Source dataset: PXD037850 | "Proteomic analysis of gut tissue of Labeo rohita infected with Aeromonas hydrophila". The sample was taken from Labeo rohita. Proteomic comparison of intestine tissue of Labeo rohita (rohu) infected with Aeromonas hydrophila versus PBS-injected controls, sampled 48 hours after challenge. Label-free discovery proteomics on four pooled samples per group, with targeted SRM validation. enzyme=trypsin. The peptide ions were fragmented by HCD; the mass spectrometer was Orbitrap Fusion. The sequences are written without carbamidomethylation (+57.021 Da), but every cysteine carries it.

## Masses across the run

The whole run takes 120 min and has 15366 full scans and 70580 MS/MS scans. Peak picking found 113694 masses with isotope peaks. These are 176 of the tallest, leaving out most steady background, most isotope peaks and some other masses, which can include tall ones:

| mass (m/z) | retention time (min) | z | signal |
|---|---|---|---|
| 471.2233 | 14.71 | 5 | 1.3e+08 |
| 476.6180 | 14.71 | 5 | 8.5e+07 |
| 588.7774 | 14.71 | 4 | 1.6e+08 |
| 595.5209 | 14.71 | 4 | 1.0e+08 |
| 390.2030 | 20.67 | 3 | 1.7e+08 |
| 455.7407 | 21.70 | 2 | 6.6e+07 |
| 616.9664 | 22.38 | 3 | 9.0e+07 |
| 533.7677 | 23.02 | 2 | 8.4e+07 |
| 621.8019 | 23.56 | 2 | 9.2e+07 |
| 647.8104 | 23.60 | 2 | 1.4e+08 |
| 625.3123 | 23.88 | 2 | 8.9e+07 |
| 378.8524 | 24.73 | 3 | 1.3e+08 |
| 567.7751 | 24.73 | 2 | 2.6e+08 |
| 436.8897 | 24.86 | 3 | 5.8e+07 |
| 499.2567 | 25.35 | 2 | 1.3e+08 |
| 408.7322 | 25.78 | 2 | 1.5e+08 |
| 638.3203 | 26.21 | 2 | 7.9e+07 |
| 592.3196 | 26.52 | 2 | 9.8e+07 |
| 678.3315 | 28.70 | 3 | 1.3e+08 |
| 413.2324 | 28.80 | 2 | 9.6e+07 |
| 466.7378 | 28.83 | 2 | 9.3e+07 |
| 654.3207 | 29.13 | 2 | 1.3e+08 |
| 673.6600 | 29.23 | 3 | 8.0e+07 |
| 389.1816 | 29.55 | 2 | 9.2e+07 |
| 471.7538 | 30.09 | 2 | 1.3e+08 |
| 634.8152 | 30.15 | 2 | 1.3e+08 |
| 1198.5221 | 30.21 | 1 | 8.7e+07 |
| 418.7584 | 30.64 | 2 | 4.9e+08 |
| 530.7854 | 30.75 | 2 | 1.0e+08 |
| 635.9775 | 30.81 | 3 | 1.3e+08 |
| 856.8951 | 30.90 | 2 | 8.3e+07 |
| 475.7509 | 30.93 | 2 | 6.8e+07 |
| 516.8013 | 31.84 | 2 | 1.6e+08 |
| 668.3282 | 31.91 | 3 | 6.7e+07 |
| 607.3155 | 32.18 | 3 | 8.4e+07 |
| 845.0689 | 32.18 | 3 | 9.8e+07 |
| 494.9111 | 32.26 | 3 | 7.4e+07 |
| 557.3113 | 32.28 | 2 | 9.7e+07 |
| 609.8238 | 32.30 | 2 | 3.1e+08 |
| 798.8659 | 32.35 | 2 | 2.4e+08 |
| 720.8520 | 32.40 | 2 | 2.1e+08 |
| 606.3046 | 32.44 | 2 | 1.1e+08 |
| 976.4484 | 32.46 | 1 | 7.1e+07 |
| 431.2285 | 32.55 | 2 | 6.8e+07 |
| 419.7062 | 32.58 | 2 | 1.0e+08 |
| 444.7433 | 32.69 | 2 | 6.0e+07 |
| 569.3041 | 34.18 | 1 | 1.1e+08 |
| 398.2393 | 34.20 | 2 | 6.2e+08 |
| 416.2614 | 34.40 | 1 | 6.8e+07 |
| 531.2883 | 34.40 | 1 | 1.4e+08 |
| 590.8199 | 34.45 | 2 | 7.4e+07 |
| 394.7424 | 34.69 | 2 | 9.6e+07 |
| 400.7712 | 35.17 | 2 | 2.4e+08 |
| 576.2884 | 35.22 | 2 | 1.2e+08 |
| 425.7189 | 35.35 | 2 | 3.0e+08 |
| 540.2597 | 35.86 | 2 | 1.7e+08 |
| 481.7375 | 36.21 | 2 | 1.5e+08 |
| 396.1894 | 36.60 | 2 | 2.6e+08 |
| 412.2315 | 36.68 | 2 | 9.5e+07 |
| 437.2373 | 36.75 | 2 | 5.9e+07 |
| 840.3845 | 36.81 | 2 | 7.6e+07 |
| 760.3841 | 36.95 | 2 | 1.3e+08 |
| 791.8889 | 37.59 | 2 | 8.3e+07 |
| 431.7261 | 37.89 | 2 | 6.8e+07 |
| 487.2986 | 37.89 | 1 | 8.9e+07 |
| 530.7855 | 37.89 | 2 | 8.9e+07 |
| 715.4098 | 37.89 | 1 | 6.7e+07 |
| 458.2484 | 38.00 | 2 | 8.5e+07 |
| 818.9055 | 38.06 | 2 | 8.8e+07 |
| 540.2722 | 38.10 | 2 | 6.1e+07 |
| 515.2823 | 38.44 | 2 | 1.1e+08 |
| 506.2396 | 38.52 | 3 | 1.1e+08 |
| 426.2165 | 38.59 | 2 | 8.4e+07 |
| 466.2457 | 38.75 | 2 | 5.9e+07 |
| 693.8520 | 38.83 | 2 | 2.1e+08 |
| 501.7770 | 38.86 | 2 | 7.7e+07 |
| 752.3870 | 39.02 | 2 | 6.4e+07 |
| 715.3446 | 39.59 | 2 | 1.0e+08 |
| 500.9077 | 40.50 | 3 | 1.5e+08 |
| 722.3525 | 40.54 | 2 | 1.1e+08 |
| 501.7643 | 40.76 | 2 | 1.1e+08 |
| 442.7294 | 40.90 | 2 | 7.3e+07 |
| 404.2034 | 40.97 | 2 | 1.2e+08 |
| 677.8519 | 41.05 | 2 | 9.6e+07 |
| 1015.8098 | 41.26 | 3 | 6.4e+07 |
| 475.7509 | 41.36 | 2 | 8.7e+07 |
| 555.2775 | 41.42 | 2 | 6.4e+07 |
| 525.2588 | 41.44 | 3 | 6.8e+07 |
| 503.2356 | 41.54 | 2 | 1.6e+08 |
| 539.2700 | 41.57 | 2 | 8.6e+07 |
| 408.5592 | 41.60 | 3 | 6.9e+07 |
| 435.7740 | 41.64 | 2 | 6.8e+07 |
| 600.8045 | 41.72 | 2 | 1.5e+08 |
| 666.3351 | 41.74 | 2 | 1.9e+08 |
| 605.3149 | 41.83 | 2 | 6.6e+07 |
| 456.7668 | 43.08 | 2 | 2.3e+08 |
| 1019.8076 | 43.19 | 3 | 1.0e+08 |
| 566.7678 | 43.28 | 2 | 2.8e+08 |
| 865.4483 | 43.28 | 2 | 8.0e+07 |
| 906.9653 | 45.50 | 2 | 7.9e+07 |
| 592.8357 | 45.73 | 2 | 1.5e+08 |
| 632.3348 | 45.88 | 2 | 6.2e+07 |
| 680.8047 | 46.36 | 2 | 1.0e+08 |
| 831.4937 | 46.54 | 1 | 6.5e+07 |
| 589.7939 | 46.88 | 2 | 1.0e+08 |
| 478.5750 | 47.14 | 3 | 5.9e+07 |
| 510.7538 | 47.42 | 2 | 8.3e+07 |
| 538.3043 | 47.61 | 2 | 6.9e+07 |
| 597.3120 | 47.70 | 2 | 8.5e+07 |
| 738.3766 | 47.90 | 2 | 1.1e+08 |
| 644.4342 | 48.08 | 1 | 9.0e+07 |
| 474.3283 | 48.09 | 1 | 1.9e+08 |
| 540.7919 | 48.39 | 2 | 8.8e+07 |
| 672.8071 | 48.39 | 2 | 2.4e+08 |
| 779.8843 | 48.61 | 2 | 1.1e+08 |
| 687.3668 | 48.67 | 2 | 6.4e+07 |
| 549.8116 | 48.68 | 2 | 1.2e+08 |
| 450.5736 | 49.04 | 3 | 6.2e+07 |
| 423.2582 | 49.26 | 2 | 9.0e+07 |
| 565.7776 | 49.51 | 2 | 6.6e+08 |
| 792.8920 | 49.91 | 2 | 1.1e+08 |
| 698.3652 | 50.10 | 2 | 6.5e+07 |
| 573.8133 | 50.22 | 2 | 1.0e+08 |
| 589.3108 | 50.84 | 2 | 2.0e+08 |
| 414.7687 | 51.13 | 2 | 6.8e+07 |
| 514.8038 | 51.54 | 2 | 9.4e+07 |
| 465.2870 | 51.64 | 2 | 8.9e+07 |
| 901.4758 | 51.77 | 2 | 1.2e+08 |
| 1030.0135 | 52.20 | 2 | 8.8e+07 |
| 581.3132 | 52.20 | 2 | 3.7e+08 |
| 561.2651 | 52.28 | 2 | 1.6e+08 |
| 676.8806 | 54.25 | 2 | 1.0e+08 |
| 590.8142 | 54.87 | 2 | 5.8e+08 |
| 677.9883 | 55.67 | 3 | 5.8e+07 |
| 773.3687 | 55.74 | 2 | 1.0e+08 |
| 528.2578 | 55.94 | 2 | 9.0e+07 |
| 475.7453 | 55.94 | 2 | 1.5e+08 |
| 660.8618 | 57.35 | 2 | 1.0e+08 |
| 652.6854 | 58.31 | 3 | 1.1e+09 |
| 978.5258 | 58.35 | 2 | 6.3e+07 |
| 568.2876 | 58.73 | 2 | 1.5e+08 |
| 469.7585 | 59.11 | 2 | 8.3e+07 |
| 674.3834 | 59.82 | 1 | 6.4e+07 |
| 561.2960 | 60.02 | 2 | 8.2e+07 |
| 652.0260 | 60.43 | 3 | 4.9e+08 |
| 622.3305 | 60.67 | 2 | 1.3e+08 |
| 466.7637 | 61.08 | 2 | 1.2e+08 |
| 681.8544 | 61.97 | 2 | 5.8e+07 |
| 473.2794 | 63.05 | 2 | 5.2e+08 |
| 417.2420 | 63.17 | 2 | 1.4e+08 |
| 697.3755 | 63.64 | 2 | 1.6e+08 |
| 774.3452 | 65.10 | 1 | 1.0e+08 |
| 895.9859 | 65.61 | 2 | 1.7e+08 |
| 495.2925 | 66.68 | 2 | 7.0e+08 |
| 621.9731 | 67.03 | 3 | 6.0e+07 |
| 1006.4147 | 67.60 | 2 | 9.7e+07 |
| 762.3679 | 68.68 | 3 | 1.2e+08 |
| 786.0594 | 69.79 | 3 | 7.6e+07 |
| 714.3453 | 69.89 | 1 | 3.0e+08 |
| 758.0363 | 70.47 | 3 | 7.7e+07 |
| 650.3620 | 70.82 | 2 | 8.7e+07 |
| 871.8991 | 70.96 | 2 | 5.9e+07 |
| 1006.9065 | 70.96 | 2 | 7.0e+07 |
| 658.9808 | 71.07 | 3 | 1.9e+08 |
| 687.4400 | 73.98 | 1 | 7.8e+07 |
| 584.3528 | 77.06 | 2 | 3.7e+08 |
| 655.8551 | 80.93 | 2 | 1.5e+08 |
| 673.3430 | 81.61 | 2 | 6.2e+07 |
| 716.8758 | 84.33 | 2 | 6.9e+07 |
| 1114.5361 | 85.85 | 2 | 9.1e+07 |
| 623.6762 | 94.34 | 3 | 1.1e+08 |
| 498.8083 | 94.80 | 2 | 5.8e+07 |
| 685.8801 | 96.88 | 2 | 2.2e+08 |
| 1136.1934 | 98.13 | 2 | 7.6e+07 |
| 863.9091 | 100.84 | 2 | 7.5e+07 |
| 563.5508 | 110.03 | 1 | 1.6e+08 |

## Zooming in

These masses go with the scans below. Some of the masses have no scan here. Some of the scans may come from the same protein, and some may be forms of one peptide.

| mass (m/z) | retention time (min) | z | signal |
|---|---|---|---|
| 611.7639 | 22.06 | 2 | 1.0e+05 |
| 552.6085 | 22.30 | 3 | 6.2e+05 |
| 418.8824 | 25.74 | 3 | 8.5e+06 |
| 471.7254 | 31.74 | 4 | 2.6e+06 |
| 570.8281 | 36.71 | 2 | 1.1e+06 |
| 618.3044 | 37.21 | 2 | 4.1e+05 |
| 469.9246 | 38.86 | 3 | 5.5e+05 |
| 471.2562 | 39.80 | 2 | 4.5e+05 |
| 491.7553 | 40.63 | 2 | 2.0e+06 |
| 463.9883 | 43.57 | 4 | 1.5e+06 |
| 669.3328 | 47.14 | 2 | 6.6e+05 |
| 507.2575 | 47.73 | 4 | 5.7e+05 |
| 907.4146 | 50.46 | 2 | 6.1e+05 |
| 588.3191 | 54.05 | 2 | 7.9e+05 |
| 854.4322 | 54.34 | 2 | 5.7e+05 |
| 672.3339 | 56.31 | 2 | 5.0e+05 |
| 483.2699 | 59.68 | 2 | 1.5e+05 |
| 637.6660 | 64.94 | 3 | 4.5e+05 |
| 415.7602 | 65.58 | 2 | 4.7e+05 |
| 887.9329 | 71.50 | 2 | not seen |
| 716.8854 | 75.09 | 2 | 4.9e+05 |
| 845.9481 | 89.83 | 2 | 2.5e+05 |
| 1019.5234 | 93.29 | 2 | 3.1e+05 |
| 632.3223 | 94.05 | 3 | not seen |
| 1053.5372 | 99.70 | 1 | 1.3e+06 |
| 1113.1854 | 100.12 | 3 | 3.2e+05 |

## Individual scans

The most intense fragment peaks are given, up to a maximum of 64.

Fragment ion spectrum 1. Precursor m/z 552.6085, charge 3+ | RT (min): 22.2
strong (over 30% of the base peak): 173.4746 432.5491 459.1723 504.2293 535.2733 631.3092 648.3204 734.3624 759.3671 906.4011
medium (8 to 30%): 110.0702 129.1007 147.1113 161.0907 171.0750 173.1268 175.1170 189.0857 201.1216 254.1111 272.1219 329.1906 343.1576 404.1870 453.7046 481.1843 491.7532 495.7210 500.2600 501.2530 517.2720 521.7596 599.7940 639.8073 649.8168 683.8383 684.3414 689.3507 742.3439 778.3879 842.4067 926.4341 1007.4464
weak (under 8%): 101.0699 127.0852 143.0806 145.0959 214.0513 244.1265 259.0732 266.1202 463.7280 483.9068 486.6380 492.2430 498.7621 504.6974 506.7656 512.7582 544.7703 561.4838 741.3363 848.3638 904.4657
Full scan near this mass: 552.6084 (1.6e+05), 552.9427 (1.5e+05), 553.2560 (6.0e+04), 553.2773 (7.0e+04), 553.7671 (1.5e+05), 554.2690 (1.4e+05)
Candidate: TSTAPEGPQSTNRPGR (prob. 0.99)
Interpreted peaks: immonium Q at 101.0699, a2 at 161.0907, b2-H2O at 171.0750, y1 at 175.1170, b2 at 189.0857, b3-H2O at 272.1219, y3 at 329.1906, b4-H2O at 343.1576, y9++ at 506.7656, y10++ at 535.2733, y11++ at 599.7940, y12-NH3++ at 639.8073, y12++ at 648.3204, y13++ at 683.8383, internal-PQSTNR at 684.3414, y14++ at 734.3624, b8 at 741.3363

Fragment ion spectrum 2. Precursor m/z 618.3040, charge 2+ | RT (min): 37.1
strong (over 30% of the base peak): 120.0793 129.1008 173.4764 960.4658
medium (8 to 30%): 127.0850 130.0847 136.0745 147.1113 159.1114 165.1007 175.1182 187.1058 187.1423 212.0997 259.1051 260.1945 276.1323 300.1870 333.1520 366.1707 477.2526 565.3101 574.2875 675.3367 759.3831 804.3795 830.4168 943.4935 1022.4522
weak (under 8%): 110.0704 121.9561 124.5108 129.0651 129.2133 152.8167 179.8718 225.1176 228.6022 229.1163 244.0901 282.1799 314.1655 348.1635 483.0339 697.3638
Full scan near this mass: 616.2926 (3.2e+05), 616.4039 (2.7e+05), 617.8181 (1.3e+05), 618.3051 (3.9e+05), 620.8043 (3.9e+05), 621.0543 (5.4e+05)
Candidate: FQGVETPSQSR (prob. 0.99)
Interpreted peaks: immonium F at 120.0793, y1 at 175.1182, b2-NH3 at 259.1051, b2 at 276.1323, b3 at 333.1520, y5 at 574.2875, y6 at 675.3367, y7 at 804.3795, y9 at 960.4658

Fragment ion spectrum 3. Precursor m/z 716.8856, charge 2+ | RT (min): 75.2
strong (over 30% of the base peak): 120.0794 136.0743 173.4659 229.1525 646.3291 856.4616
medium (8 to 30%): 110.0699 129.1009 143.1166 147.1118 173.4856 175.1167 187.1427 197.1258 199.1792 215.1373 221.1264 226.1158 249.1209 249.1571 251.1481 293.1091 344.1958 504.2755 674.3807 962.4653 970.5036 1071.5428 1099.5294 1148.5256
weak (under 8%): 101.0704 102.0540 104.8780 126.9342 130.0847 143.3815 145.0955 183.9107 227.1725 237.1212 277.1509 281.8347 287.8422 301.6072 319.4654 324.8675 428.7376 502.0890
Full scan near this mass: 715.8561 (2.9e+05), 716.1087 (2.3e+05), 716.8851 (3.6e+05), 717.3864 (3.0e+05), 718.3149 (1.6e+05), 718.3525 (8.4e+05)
Candidate: ITFTNPLPCTLR (prob. 0.95)
Interpreted peaks: immonium F at 120.0794, y1 at 175.1167, a2 at 187.1427, b2-H2O at 197.1258, b2 at 215.1373, b3-H2O at 344.1958, y7++ at 428.7376, y5 at 646.3291, y7 at 856.4616, y8 at 970.5036, y9 at 1071.5428

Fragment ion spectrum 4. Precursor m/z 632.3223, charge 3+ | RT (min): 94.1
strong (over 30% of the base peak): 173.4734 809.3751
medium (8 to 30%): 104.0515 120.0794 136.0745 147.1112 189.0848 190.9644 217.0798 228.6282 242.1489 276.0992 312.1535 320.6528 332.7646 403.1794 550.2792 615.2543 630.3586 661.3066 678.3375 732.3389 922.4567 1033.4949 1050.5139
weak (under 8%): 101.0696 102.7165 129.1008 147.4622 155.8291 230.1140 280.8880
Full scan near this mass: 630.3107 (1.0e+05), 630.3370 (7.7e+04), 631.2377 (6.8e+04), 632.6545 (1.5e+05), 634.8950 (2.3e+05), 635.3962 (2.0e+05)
Candidate: DTLSTDVIQLMQTSTNK (prob. 0.99)
Interpreted peaks: immonium Q at 101.0696, immonium M at 104.0515, y1-H2O at 129.1008, y1 at 147.1112, a2 at 189.0848, b2 at 217.0798, internal-IQ at 242.1489, b3-H2O at 312.1535, internal-STDV at 403.1794, y5 at 550.2792, b6-H2O at 615.2543, y6-NH3 at 661.3066, y6 at 678.3375, b7 at 732.3389, y7 at 809.3751, y8 at 922.4567, y9-NH3 at 1033.4949, y9 at 1050.5139

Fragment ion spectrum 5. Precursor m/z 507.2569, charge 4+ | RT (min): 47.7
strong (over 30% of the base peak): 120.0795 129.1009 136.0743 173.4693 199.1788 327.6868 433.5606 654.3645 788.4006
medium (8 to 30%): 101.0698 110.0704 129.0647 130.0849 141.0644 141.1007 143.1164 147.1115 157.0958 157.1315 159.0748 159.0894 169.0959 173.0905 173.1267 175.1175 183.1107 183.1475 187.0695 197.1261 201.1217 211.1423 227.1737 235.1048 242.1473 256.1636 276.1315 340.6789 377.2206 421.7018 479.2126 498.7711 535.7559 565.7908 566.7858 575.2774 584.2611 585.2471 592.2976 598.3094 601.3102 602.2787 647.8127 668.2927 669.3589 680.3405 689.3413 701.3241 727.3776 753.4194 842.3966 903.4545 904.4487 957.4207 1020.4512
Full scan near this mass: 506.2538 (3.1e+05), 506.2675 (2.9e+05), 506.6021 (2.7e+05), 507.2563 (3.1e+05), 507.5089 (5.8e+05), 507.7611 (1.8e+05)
Candidate: LSDTGQLQLIDDEGKEHK (prob. 0.90)
Interpreted peaks: immonium Q at 101.0698, immonium H at 110.0704, y1-H2O at 129.1009, y1-NH3 at 130.0849, y1 at 147.1115, a2 at 173.1267, b2-H2O at 183.1107, b2 at 201.1217, y7++ at 421.7018, y8++ at 479.2126, y9++ at 535.7559, b6-H2O at 584.2611, b6-NH3 at 585.2471, y10++ at 592.2976, b6 at 602.2787, y11-NH3++ at 647.8127, y6 at 727.3776, y7 at 842.3966, y16-H2O++ at 904.4487, y8 at 957.4207

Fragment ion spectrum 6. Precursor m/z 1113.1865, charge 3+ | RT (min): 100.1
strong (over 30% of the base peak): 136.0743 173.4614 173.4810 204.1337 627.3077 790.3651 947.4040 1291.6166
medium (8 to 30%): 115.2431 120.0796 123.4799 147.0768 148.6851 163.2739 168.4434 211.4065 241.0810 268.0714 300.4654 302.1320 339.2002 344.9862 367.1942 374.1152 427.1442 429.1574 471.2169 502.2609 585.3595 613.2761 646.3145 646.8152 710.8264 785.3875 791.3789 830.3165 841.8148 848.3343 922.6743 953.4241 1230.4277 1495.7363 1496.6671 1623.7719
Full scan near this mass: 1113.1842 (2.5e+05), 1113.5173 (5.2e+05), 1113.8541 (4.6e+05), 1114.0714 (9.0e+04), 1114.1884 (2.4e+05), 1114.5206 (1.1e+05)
Candidate: no reliable match

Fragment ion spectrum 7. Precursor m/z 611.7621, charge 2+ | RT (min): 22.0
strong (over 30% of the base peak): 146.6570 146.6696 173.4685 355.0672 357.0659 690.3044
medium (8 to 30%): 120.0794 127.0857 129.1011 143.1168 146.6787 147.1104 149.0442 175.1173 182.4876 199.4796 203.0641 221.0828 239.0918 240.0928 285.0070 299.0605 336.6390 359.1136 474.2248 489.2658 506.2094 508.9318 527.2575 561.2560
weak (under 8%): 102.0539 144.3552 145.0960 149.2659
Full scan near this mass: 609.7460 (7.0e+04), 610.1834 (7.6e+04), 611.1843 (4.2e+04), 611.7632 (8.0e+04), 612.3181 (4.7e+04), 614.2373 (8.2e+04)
Candidate: SDSSGVESPSDR (prob. 0.90)
Interpreted peaks: immonium E at 102.0539, y1 at 175.1173, b2 at 203.0641, b4-H2O at 359.1136, y4 at 474.2248, y5 at 561.2560, y6 at 690.3044

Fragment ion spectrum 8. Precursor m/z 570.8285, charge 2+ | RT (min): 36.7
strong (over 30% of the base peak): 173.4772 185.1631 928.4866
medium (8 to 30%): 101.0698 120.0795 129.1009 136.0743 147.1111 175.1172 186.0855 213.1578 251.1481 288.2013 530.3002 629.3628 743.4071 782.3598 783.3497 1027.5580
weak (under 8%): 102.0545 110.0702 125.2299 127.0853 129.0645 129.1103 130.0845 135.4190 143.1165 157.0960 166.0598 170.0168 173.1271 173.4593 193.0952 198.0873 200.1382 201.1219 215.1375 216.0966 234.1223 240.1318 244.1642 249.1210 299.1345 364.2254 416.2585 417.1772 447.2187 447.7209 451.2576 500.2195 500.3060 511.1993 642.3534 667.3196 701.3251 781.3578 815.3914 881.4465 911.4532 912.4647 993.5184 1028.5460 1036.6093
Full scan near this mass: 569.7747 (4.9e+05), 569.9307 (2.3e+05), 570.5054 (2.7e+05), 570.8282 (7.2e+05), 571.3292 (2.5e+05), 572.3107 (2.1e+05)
Candidate: IVGQNVNQIR (prob. 0.99)
Interpreted peaks: immonium Q at 101.0698, internal-VG-CO at 129.1009, internal-VG at 157.0960, y1 at 175.1172, a2 at 185.1631, internal-GQ at 186.0855, b2 at 213.1578, y2 at 288.2013, y3 at 416.2585, y4 at 530.3002, y5 at 629.3628, y6 at 743.4071, y8-NH3 at 911.4532, y8-NH3 13C at 912.4647, y8 at 928.4866, y9 at 1027.5580

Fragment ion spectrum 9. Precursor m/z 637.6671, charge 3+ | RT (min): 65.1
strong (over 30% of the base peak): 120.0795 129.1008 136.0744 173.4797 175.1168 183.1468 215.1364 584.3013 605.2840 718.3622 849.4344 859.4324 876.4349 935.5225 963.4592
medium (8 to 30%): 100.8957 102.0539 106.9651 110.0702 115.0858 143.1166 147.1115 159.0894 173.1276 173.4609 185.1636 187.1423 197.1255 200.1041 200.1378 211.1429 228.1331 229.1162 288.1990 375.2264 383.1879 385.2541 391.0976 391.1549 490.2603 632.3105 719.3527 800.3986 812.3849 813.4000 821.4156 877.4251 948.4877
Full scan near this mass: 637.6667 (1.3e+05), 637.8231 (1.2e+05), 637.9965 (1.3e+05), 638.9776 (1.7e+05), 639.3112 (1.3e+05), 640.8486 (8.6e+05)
Candidate: ILHLEGGEVSGTIDDSIR (prob. 0.90)
Interpreted peaks: immonium E at 102.0539, immonium H at 110.0702, y1 at 175.1168, y2 at 288.1990, y3 at 375.2264, y4 at 490.2603, y5 at 605.2840, y6 at 718.3622, b16++ at 812.3849, b8 at 849.4344, y8 at 876.4349, y9 at 963.4592

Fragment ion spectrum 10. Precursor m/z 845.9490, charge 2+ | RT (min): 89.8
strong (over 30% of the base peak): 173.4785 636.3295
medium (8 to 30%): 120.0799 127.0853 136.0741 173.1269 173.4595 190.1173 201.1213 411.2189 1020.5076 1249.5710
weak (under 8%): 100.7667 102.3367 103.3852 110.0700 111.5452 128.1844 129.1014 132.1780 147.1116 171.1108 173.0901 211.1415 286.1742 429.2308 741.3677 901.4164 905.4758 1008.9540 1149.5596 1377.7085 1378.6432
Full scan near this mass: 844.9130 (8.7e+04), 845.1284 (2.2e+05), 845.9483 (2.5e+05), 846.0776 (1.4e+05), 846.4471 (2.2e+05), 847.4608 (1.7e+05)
Candidate: SILDLEDGLVPQTYK (prob. 0.99)
Interpreted peaks: y1-H2O at 129.1014, immonium Y at 136.0741, y1 at 147.1116, a2 at 173.1269, b2 at 201.1213, y3 at 411.2189, b4 at 429.2308, y5 at 636.3295, y10 at 1149.5596

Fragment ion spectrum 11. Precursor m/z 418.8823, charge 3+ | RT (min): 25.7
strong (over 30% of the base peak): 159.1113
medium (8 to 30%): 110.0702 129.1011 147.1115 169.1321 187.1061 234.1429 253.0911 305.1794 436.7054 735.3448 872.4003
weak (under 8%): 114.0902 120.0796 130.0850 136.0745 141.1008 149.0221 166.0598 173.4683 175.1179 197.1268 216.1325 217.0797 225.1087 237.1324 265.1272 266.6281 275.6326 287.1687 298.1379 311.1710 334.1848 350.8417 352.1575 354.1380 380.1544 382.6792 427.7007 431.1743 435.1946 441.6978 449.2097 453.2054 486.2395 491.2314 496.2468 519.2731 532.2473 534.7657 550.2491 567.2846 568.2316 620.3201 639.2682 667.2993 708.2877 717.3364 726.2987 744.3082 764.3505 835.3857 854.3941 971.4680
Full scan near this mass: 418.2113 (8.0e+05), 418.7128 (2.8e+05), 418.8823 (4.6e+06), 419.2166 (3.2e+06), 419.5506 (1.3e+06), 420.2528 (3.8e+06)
Candidate: SEHVPTVNWGK via the M+1 peak (prob. 0.75); else other (prob. 0.25)
Interpreted peaks: immonium H at 110.0702, y1-H2O at 129.1011, y1-NH3 at 130.0850, y1 at 147.1115, y2-NH3 at 187.1061, b2 at 217.0797, b5-H2O++ at 266.6281, b5++ at 275.6326, b3 at 354.1380, b4-H2O at 435.1946, b4 at 453.2054, y4-H2O at 486.2395, y9++ at 519.2731, b5-H2O at 532.2473

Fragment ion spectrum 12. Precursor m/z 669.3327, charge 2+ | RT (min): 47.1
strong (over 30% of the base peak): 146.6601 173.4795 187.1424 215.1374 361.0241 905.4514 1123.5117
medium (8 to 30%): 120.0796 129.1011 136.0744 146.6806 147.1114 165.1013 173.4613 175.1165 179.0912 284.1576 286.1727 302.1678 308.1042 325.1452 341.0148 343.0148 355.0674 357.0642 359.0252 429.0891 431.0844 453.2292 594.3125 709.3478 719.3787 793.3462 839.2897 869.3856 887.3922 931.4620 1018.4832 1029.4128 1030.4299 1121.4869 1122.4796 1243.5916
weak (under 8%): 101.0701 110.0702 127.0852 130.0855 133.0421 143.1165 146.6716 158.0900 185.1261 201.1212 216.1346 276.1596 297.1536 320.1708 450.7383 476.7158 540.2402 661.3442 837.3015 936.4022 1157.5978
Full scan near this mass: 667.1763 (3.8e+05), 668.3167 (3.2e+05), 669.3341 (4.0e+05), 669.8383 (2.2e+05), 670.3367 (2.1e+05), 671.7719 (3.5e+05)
Candidate: TISMPVDSATTSK (prob. 0.99)
Interpreted peaks: y1-H2O at 129.1011, y1-NH3 at 130.0855, y1 at 147.1114, a2 at 187.1424, b2 at 215.1374, y2-H2O at 216.1346, b3-H2O at 284.1576, b3 at 302.1678, y9++ at 453.2292, y6 at 594.3125, y9 at 905.4514, y10-H2O at 1018.4832, y11 at 1123.5117

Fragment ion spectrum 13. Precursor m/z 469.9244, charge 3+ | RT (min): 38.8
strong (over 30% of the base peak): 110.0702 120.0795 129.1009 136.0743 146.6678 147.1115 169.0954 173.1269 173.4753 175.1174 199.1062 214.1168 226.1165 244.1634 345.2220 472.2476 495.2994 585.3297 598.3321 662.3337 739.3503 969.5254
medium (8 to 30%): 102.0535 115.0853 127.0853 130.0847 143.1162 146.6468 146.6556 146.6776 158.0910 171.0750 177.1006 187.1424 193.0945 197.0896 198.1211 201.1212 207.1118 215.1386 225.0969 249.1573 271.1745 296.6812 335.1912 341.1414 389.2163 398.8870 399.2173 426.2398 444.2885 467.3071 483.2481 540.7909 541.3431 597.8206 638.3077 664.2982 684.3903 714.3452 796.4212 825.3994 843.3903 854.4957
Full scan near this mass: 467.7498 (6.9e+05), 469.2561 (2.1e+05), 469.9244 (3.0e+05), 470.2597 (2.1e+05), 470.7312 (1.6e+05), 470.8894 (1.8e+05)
Candidate: VNPQDGIVLHSTK (prob. 0.99)
Interpreted peaks: immonium H at 110.0702, y1-H2O at 129.1009, y1-NH3 at 130.0847, y1 at 147.1115, b2-NH3 at 197.0896, b2 at 214.1168, y3 at 335.1912, internal-PQD at 341.1414, y4 at 472.2476, y5 at 585.3297, y11++ at 597.8206, y6 at 684.3903, y8 at 854.4957, y9 at 969.5254

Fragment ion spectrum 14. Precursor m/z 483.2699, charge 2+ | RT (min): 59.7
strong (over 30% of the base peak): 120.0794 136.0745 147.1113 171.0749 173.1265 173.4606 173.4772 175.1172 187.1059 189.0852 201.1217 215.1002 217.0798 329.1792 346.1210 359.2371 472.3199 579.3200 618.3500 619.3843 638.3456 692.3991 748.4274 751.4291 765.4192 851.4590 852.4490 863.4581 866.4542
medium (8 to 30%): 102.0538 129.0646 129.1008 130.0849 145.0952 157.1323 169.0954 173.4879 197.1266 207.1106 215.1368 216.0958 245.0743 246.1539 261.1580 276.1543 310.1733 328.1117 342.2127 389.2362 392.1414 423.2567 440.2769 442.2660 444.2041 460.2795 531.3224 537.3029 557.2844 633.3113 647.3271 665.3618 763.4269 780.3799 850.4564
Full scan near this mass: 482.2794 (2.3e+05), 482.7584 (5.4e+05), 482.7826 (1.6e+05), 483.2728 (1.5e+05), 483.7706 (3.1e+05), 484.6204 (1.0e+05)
Candidate: VDITNLYK (prob. 0.99)
Interpreted peaks: y1-H2O at 129.1008, y1-NH3 at 130.0849, immonium Y at 136.0745, y1 at 147.1113, a2 at 187.1059, b2 at 215.1002, y2 at 310.1733, internal-ITN at 329.1792, y3 at 423.2567, internal-DITN at 444.2041, y4 at 537.3029, y5 at 638.3456, y6 at 751.4291, y7 at 866.4542
Likely interfering peptide: TDEFLLAR (2+), giving y1 at 175.1172, b2 at 217.0798, y2 at 246.1539, b3 at 346.1210, y3 at 359.2371, y4 at 472.3199, y5 at 619.3843, y6 at 748.4274, y7 at 863.4581

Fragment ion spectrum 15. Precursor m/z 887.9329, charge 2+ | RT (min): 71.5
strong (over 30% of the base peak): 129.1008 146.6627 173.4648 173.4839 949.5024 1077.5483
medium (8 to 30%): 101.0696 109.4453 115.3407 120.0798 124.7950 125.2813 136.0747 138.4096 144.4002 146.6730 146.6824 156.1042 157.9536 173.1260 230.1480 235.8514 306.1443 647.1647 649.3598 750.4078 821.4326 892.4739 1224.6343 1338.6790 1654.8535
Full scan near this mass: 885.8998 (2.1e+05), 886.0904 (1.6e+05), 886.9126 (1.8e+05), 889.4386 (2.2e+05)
Candidate: FASMNFQGAATPTYIR (prob. 0.99)
Interpreted peaks: immonium Q at 101.0696, immonium F at 120.0798, immonium Y at 136.0747, b3 at 306.1443, y5 at 649.3598, y6 at 750.4078, y7 at 821.4326, y8 at 892.4739, y9 at 949.5024, y10 at 1077.5483, y11 at 1224.6343, y12 at 1338.6790

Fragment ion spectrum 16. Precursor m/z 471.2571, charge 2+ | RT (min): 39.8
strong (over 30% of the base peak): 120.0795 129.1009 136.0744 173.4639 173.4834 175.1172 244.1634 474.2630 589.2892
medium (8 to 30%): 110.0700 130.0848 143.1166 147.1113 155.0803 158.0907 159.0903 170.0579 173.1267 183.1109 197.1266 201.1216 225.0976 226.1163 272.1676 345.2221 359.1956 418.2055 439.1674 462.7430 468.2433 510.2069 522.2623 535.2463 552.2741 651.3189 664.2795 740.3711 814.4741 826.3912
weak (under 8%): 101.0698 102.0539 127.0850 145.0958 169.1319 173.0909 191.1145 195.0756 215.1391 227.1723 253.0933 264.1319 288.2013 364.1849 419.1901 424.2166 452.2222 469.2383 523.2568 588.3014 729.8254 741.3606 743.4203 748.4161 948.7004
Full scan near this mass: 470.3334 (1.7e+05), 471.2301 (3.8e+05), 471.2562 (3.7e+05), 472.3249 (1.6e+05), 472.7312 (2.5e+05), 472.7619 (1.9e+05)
Candidate: (-17.03)-QLKDEGLR (prob. 0.95)
Interpreted peaks: immonium Q at 101.0698, immonium E at 102.0539, y1-NH3 at 158.0907, y1 at 175.1172, a2 at 197.1266, y2 at 288.2013, y3 at 345.2221, y6++ at 359.1956, precursor-NH3++ at 462.7430, b4 at 468.2433, y4 at 474.2630, y5 at 589.2892
Likely interfering peptide: WDHAPGPVQNYK (3+), giving y1 at 147.1113, y3 at 424.2166, b3 at 439.1674, b4 at 510.2069, y4 at 552.2741, b6 at 664.2795

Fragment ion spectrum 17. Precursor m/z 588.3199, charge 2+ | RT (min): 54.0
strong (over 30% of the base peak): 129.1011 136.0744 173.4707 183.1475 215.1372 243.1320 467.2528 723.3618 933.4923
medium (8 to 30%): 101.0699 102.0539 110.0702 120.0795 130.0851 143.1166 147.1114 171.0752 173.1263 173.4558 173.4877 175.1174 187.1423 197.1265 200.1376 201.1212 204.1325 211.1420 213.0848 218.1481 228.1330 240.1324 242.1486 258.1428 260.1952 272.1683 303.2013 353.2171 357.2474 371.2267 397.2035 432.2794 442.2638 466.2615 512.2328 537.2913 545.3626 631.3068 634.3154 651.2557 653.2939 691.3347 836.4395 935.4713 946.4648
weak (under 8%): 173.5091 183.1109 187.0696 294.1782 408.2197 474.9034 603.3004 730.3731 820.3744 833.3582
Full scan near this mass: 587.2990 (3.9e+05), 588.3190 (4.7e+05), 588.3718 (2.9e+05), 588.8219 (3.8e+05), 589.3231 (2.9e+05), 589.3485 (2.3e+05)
Candidate: IEPIGEAYVGK (prob. 0.99)
Interpreted peaks: immonium E at 102.0539, y1-H2O at 129.1011, y1-NH3 at 130.0851, immonium Y at 136.0744, y1 at 147.1114, y2 at 204.1325, a2 at 215.1372, b2 at 243.1320, y3 at 303.2013, internal-EPIG at 397.2035, y4 at 466.2615, y9++ at 467.2528, internal-PIGEAY at 631.3068, y7 at 723.3618, y8 at 836.4395, y9 at 933.4923

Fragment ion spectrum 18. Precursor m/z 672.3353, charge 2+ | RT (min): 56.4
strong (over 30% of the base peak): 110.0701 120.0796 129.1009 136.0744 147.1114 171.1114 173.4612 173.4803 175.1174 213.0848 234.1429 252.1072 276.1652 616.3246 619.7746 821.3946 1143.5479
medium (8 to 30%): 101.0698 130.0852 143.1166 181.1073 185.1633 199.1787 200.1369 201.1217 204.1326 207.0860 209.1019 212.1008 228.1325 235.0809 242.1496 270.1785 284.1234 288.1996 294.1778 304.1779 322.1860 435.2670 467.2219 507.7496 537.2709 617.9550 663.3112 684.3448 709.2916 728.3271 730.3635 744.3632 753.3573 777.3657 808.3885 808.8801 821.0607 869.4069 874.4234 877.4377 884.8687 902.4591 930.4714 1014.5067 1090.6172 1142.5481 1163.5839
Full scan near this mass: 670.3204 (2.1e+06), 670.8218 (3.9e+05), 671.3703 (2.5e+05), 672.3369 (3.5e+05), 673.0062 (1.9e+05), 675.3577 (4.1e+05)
Candidate: (+42.01)-TSVHFNPGLDSK (prob. 0.99)
Interpreted peaks: immonium H at 110.0701, immonium F at 120.0796, y1-H2O at 129.1009, y1-NH3 at 130.0852, y1 at 147.1114, b2-H2O at 213.0848, y2 at 234.1429, b4 at 467.2219, y9++ at 507.7496, y6 at 616.3246, b6 at 728.3271, y7 at 730.3635, y8 at 877.4377

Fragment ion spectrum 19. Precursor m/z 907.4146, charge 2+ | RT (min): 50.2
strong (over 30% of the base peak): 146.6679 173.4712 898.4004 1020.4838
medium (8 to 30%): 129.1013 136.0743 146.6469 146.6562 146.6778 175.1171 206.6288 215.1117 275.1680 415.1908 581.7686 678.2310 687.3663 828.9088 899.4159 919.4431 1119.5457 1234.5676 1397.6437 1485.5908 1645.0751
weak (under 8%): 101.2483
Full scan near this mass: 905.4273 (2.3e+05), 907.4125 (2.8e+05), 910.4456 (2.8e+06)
Candidate: QNSSYDVTSDTDGVVAR (prob. 0.90)
Interpreted peaks: immonium Y at 136.0743, y1 at 175.1171, a2 at 215.1117, b6-NH3 at 678.2310, precursor-H2O++ at 898.4004, y9 at 919.4431, y10 at 1020.4838, y11 at 1119.5457, y12 at 1234.5676, y13 at 1397.6437

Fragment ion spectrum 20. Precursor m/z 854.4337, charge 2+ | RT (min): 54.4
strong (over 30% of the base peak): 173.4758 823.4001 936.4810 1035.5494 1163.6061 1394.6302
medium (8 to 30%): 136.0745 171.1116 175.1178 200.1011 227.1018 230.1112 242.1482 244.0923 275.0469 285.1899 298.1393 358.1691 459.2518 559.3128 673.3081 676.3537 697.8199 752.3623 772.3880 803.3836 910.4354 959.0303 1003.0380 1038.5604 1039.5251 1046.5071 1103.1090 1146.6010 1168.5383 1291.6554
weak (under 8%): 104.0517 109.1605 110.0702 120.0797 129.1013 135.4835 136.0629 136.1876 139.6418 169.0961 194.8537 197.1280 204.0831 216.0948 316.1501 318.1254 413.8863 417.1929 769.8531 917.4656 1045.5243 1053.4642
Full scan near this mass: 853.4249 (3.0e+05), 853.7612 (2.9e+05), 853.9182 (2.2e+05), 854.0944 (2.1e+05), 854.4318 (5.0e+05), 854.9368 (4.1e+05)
Candidate: VSETQQVLANQTSFR (prob. 0.99)
Interpreted peaks: immonium F at 120.0797, b2-H2O at 169.0961, y1 at 175.1178, b3-H2O at 298.1393, b3 at 316.1501, internal-SET at 318.1254, internal-TQQ at 358.1691, b4 at 417.1929, b6 at 673.3081, y6 at 752.3623, y7 at 823.4001, y8 at 936.4810, y9 at 1035.5494, y10 at 1163.6061, y11 at 1291.6554
Likely interfering peptide: LGAAPEEESTYVVGER (2+), giving b2 at 171.1116, b3 at 242.1482, y5 at 559.3128, y10 at 1168.5383, y12 at 1394.6302

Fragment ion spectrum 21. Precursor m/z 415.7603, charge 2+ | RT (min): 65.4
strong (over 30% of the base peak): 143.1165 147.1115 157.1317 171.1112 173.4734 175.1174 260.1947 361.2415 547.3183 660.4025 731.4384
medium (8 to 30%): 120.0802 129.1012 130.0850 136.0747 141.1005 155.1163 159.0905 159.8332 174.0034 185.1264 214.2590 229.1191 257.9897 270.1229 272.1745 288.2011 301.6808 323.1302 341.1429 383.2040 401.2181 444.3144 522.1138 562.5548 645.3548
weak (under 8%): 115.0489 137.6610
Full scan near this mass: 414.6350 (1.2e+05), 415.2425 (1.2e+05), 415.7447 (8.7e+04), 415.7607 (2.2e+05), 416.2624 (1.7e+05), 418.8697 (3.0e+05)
Candidate: VALWTLK (prob. 0.99)
Interpreted peaks: y1-H2O at 129.1012, y1-NH3 at 130.0850, a2 at 143.1165, y1 at 147.1115, internal-AL-CO at 157.1317, immonium W at 159.0905, b2 at 171.1112, internal-AL at 185.1264, y2 at 260.1947, y3 at 361.2415, y4 at 547.3183, y5 at 660.4025, y6 at 731.4384

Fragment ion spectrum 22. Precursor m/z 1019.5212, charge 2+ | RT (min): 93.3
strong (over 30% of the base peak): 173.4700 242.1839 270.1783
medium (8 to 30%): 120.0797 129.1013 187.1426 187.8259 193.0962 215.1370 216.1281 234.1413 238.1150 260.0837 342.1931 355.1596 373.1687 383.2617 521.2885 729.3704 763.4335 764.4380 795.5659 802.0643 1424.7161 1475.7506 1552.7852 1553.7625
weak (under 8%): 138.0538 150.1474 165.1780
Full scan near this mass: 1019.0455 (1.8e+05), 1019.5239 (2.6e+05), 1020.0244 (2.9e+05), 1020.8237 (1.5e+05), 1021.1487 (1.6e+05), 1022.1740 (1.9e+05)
Candidate: DGSLIQSQTTEMIISTVSK (prob. 0.90)
Interpreted peaks: y1-H2O at 129.1013, y2-H2O at 216.1281, y2 at 234.1413, b3 at 260.0837, b4-H2O at 355.1596, b4 at 373.1687, y5 at 521.2885, y13 at 1424.7161, y14 at 1552.7852

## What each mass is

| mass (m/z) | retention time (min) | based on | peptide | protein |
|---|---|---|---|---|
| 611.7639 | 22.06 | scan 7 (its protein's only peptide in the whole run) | SDSSGVESPSDR | Phosphatase 1 regulatory subunit 12B-like isoform X3 (A0A498NGL8) (rests on one peptide) |
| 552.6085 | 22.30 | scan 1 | TSTAPEGPQSTNRPGR | Unconventional myosin-VIIa (A0ABQ8ML42) |
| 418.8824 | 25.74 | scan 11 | SEHVPTVNWGK via the M+1 peak (uncertain) | Periplakin isoform X1 (A0A498NI43), if the peptide is right |
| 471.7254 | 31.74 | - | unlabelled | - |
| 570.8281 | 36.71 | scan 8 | IVGQNVNQIR | Protein-glutamine gamma-glutamyltransferase K (A0A498LCV7) |
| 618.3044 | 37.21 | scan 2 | FQGVETPSQSR | Phosphatidylinositol 3,4,5-trisphosphate 3-phosphatase TPTE2-like protein (A0A498LFB3) |
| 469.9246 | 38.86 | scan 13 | VNPQDGIVLHSTK | Bifunctional UDP-N-acetylglucosamine 2-epimerase/N-acetylmannosamine kinase (A0A498MC65) |
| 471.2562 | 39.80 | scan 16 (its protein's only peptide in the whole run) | (-17.03)-QLKDEGLR | Vesicle-associated membrane protein-associated protein A (A0ABQ8MYY4) (rests on one peptide) |
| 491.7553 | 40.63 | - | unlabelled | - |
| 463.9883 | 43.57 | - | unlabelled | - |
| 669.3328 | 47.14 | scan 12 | TISMPVDSATTSK | Unconventional myosin-VIIa (A0ABQ8ML42) |
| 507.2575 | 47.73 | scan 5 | LSDTGQLQLIDDEGKEHK | Unconventional myosin-VIIa (A0ABQ8ML42) |
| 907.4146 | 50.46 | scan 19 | QNSSYDVTSDTDGVVAR | Protein-glutamine gamma-glutamyltransferase K (A0A498LCV7) |
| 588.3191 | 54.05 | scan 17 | IEPIGEAYVGK | Protein-glutamine gamma-glutamyltransferase K (A0A498LCV7) |
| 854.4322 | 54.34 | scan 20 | VSETQQVLANQTSFR | Protein-glutamine gamma-glutamyltransferase K (A0A498LCV7) |
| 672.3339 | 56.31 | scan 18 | (+42.01)-TSVHFNPGLDSK | Phosphatidylinositol 3,4,5-trisphosphate 3-phosphatase TPTE2-like protein (A0A498LFB3) |
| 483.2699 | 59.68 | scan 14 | VDITNLYK | Protein-glutamine gamma-glutamyltransferase K (A0A498LCV7) |
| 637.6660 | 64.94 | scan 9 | ILHLEGGEVSGTIDDSIR | Bifunctional UDP-N-acetylglucosamine 2-epimerase/N-acetylmannosamine kinase (A0A498MC65) |
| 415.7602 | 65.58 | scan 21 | VALWTLK | Unconventional myosin-VIIa (A0ABQ8ML42) |
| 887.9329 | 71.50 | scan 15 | FASMNFQGAATPTYIR | Unconventional myosin-VIIa (A0ABQ8ML42) |
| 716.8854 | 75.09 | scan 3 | ITFTNPLPCTLR | Protein-glutamine gamma-glutamyltransferase K (A0A498LCV7) |
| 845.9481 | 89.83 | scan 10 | SILDLEDGLVPQTYK | Periplakin isoform X1 (A0A498NI43) |
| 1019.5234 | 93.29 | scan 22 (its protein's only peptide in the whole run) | DGSLIQSQTTEMIISTVSK | Fc receptor-like protein 5 (A0ABQ8L5I3) (rests on one peptide) |
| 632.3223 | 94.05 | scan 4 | DTLSTDVIQLMQTSTNK | Unconventional myosin-VIIa (A0ABQ8ML42) |
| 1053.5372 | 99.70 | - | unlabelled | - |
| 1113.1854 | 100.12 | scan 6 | unlabelled | - |

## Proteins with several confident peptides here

- Scans 1, 4, 5, 12, 15 and 21: 6 peptides of Unconventional myosin-VIIa (H4Q32_012100, A0ABQ8ML42). These scans cover residues 26-43, 532-548, 950-965, 1114-1129, 1279-1291 and 1655-1661 of its 2010 residues.
- Scans 2 and 18: 2 peptides of Phosphatidylinositol 3,4,5-trisphosphate 3-phosphatase TPTE2-like protein (ROHU_012122, A0A498LFB3). These scans cover residues 2-13 and 344-354 of its 477 residues.
- Scans 3, 8, 14, 17, 19 and 20: 6 peptides of Protein-glutamine gamma-glutamyltransferase K (ROHU_033085, A0A498LCV7). These scans cover residues 122-138, 251-260, 593-600, 729-743, 751-761 and 767-778 of its 846 residues.
- Scans 9 and 13: 2 peptides of Bifunctional UDP-N-acetylglucosamine 2-epimerase/N-acetylmannosamine kinase (ROHU_026138, A0A498MC65). These scans cover residues 132-149 and 481-493 of its 725 residues.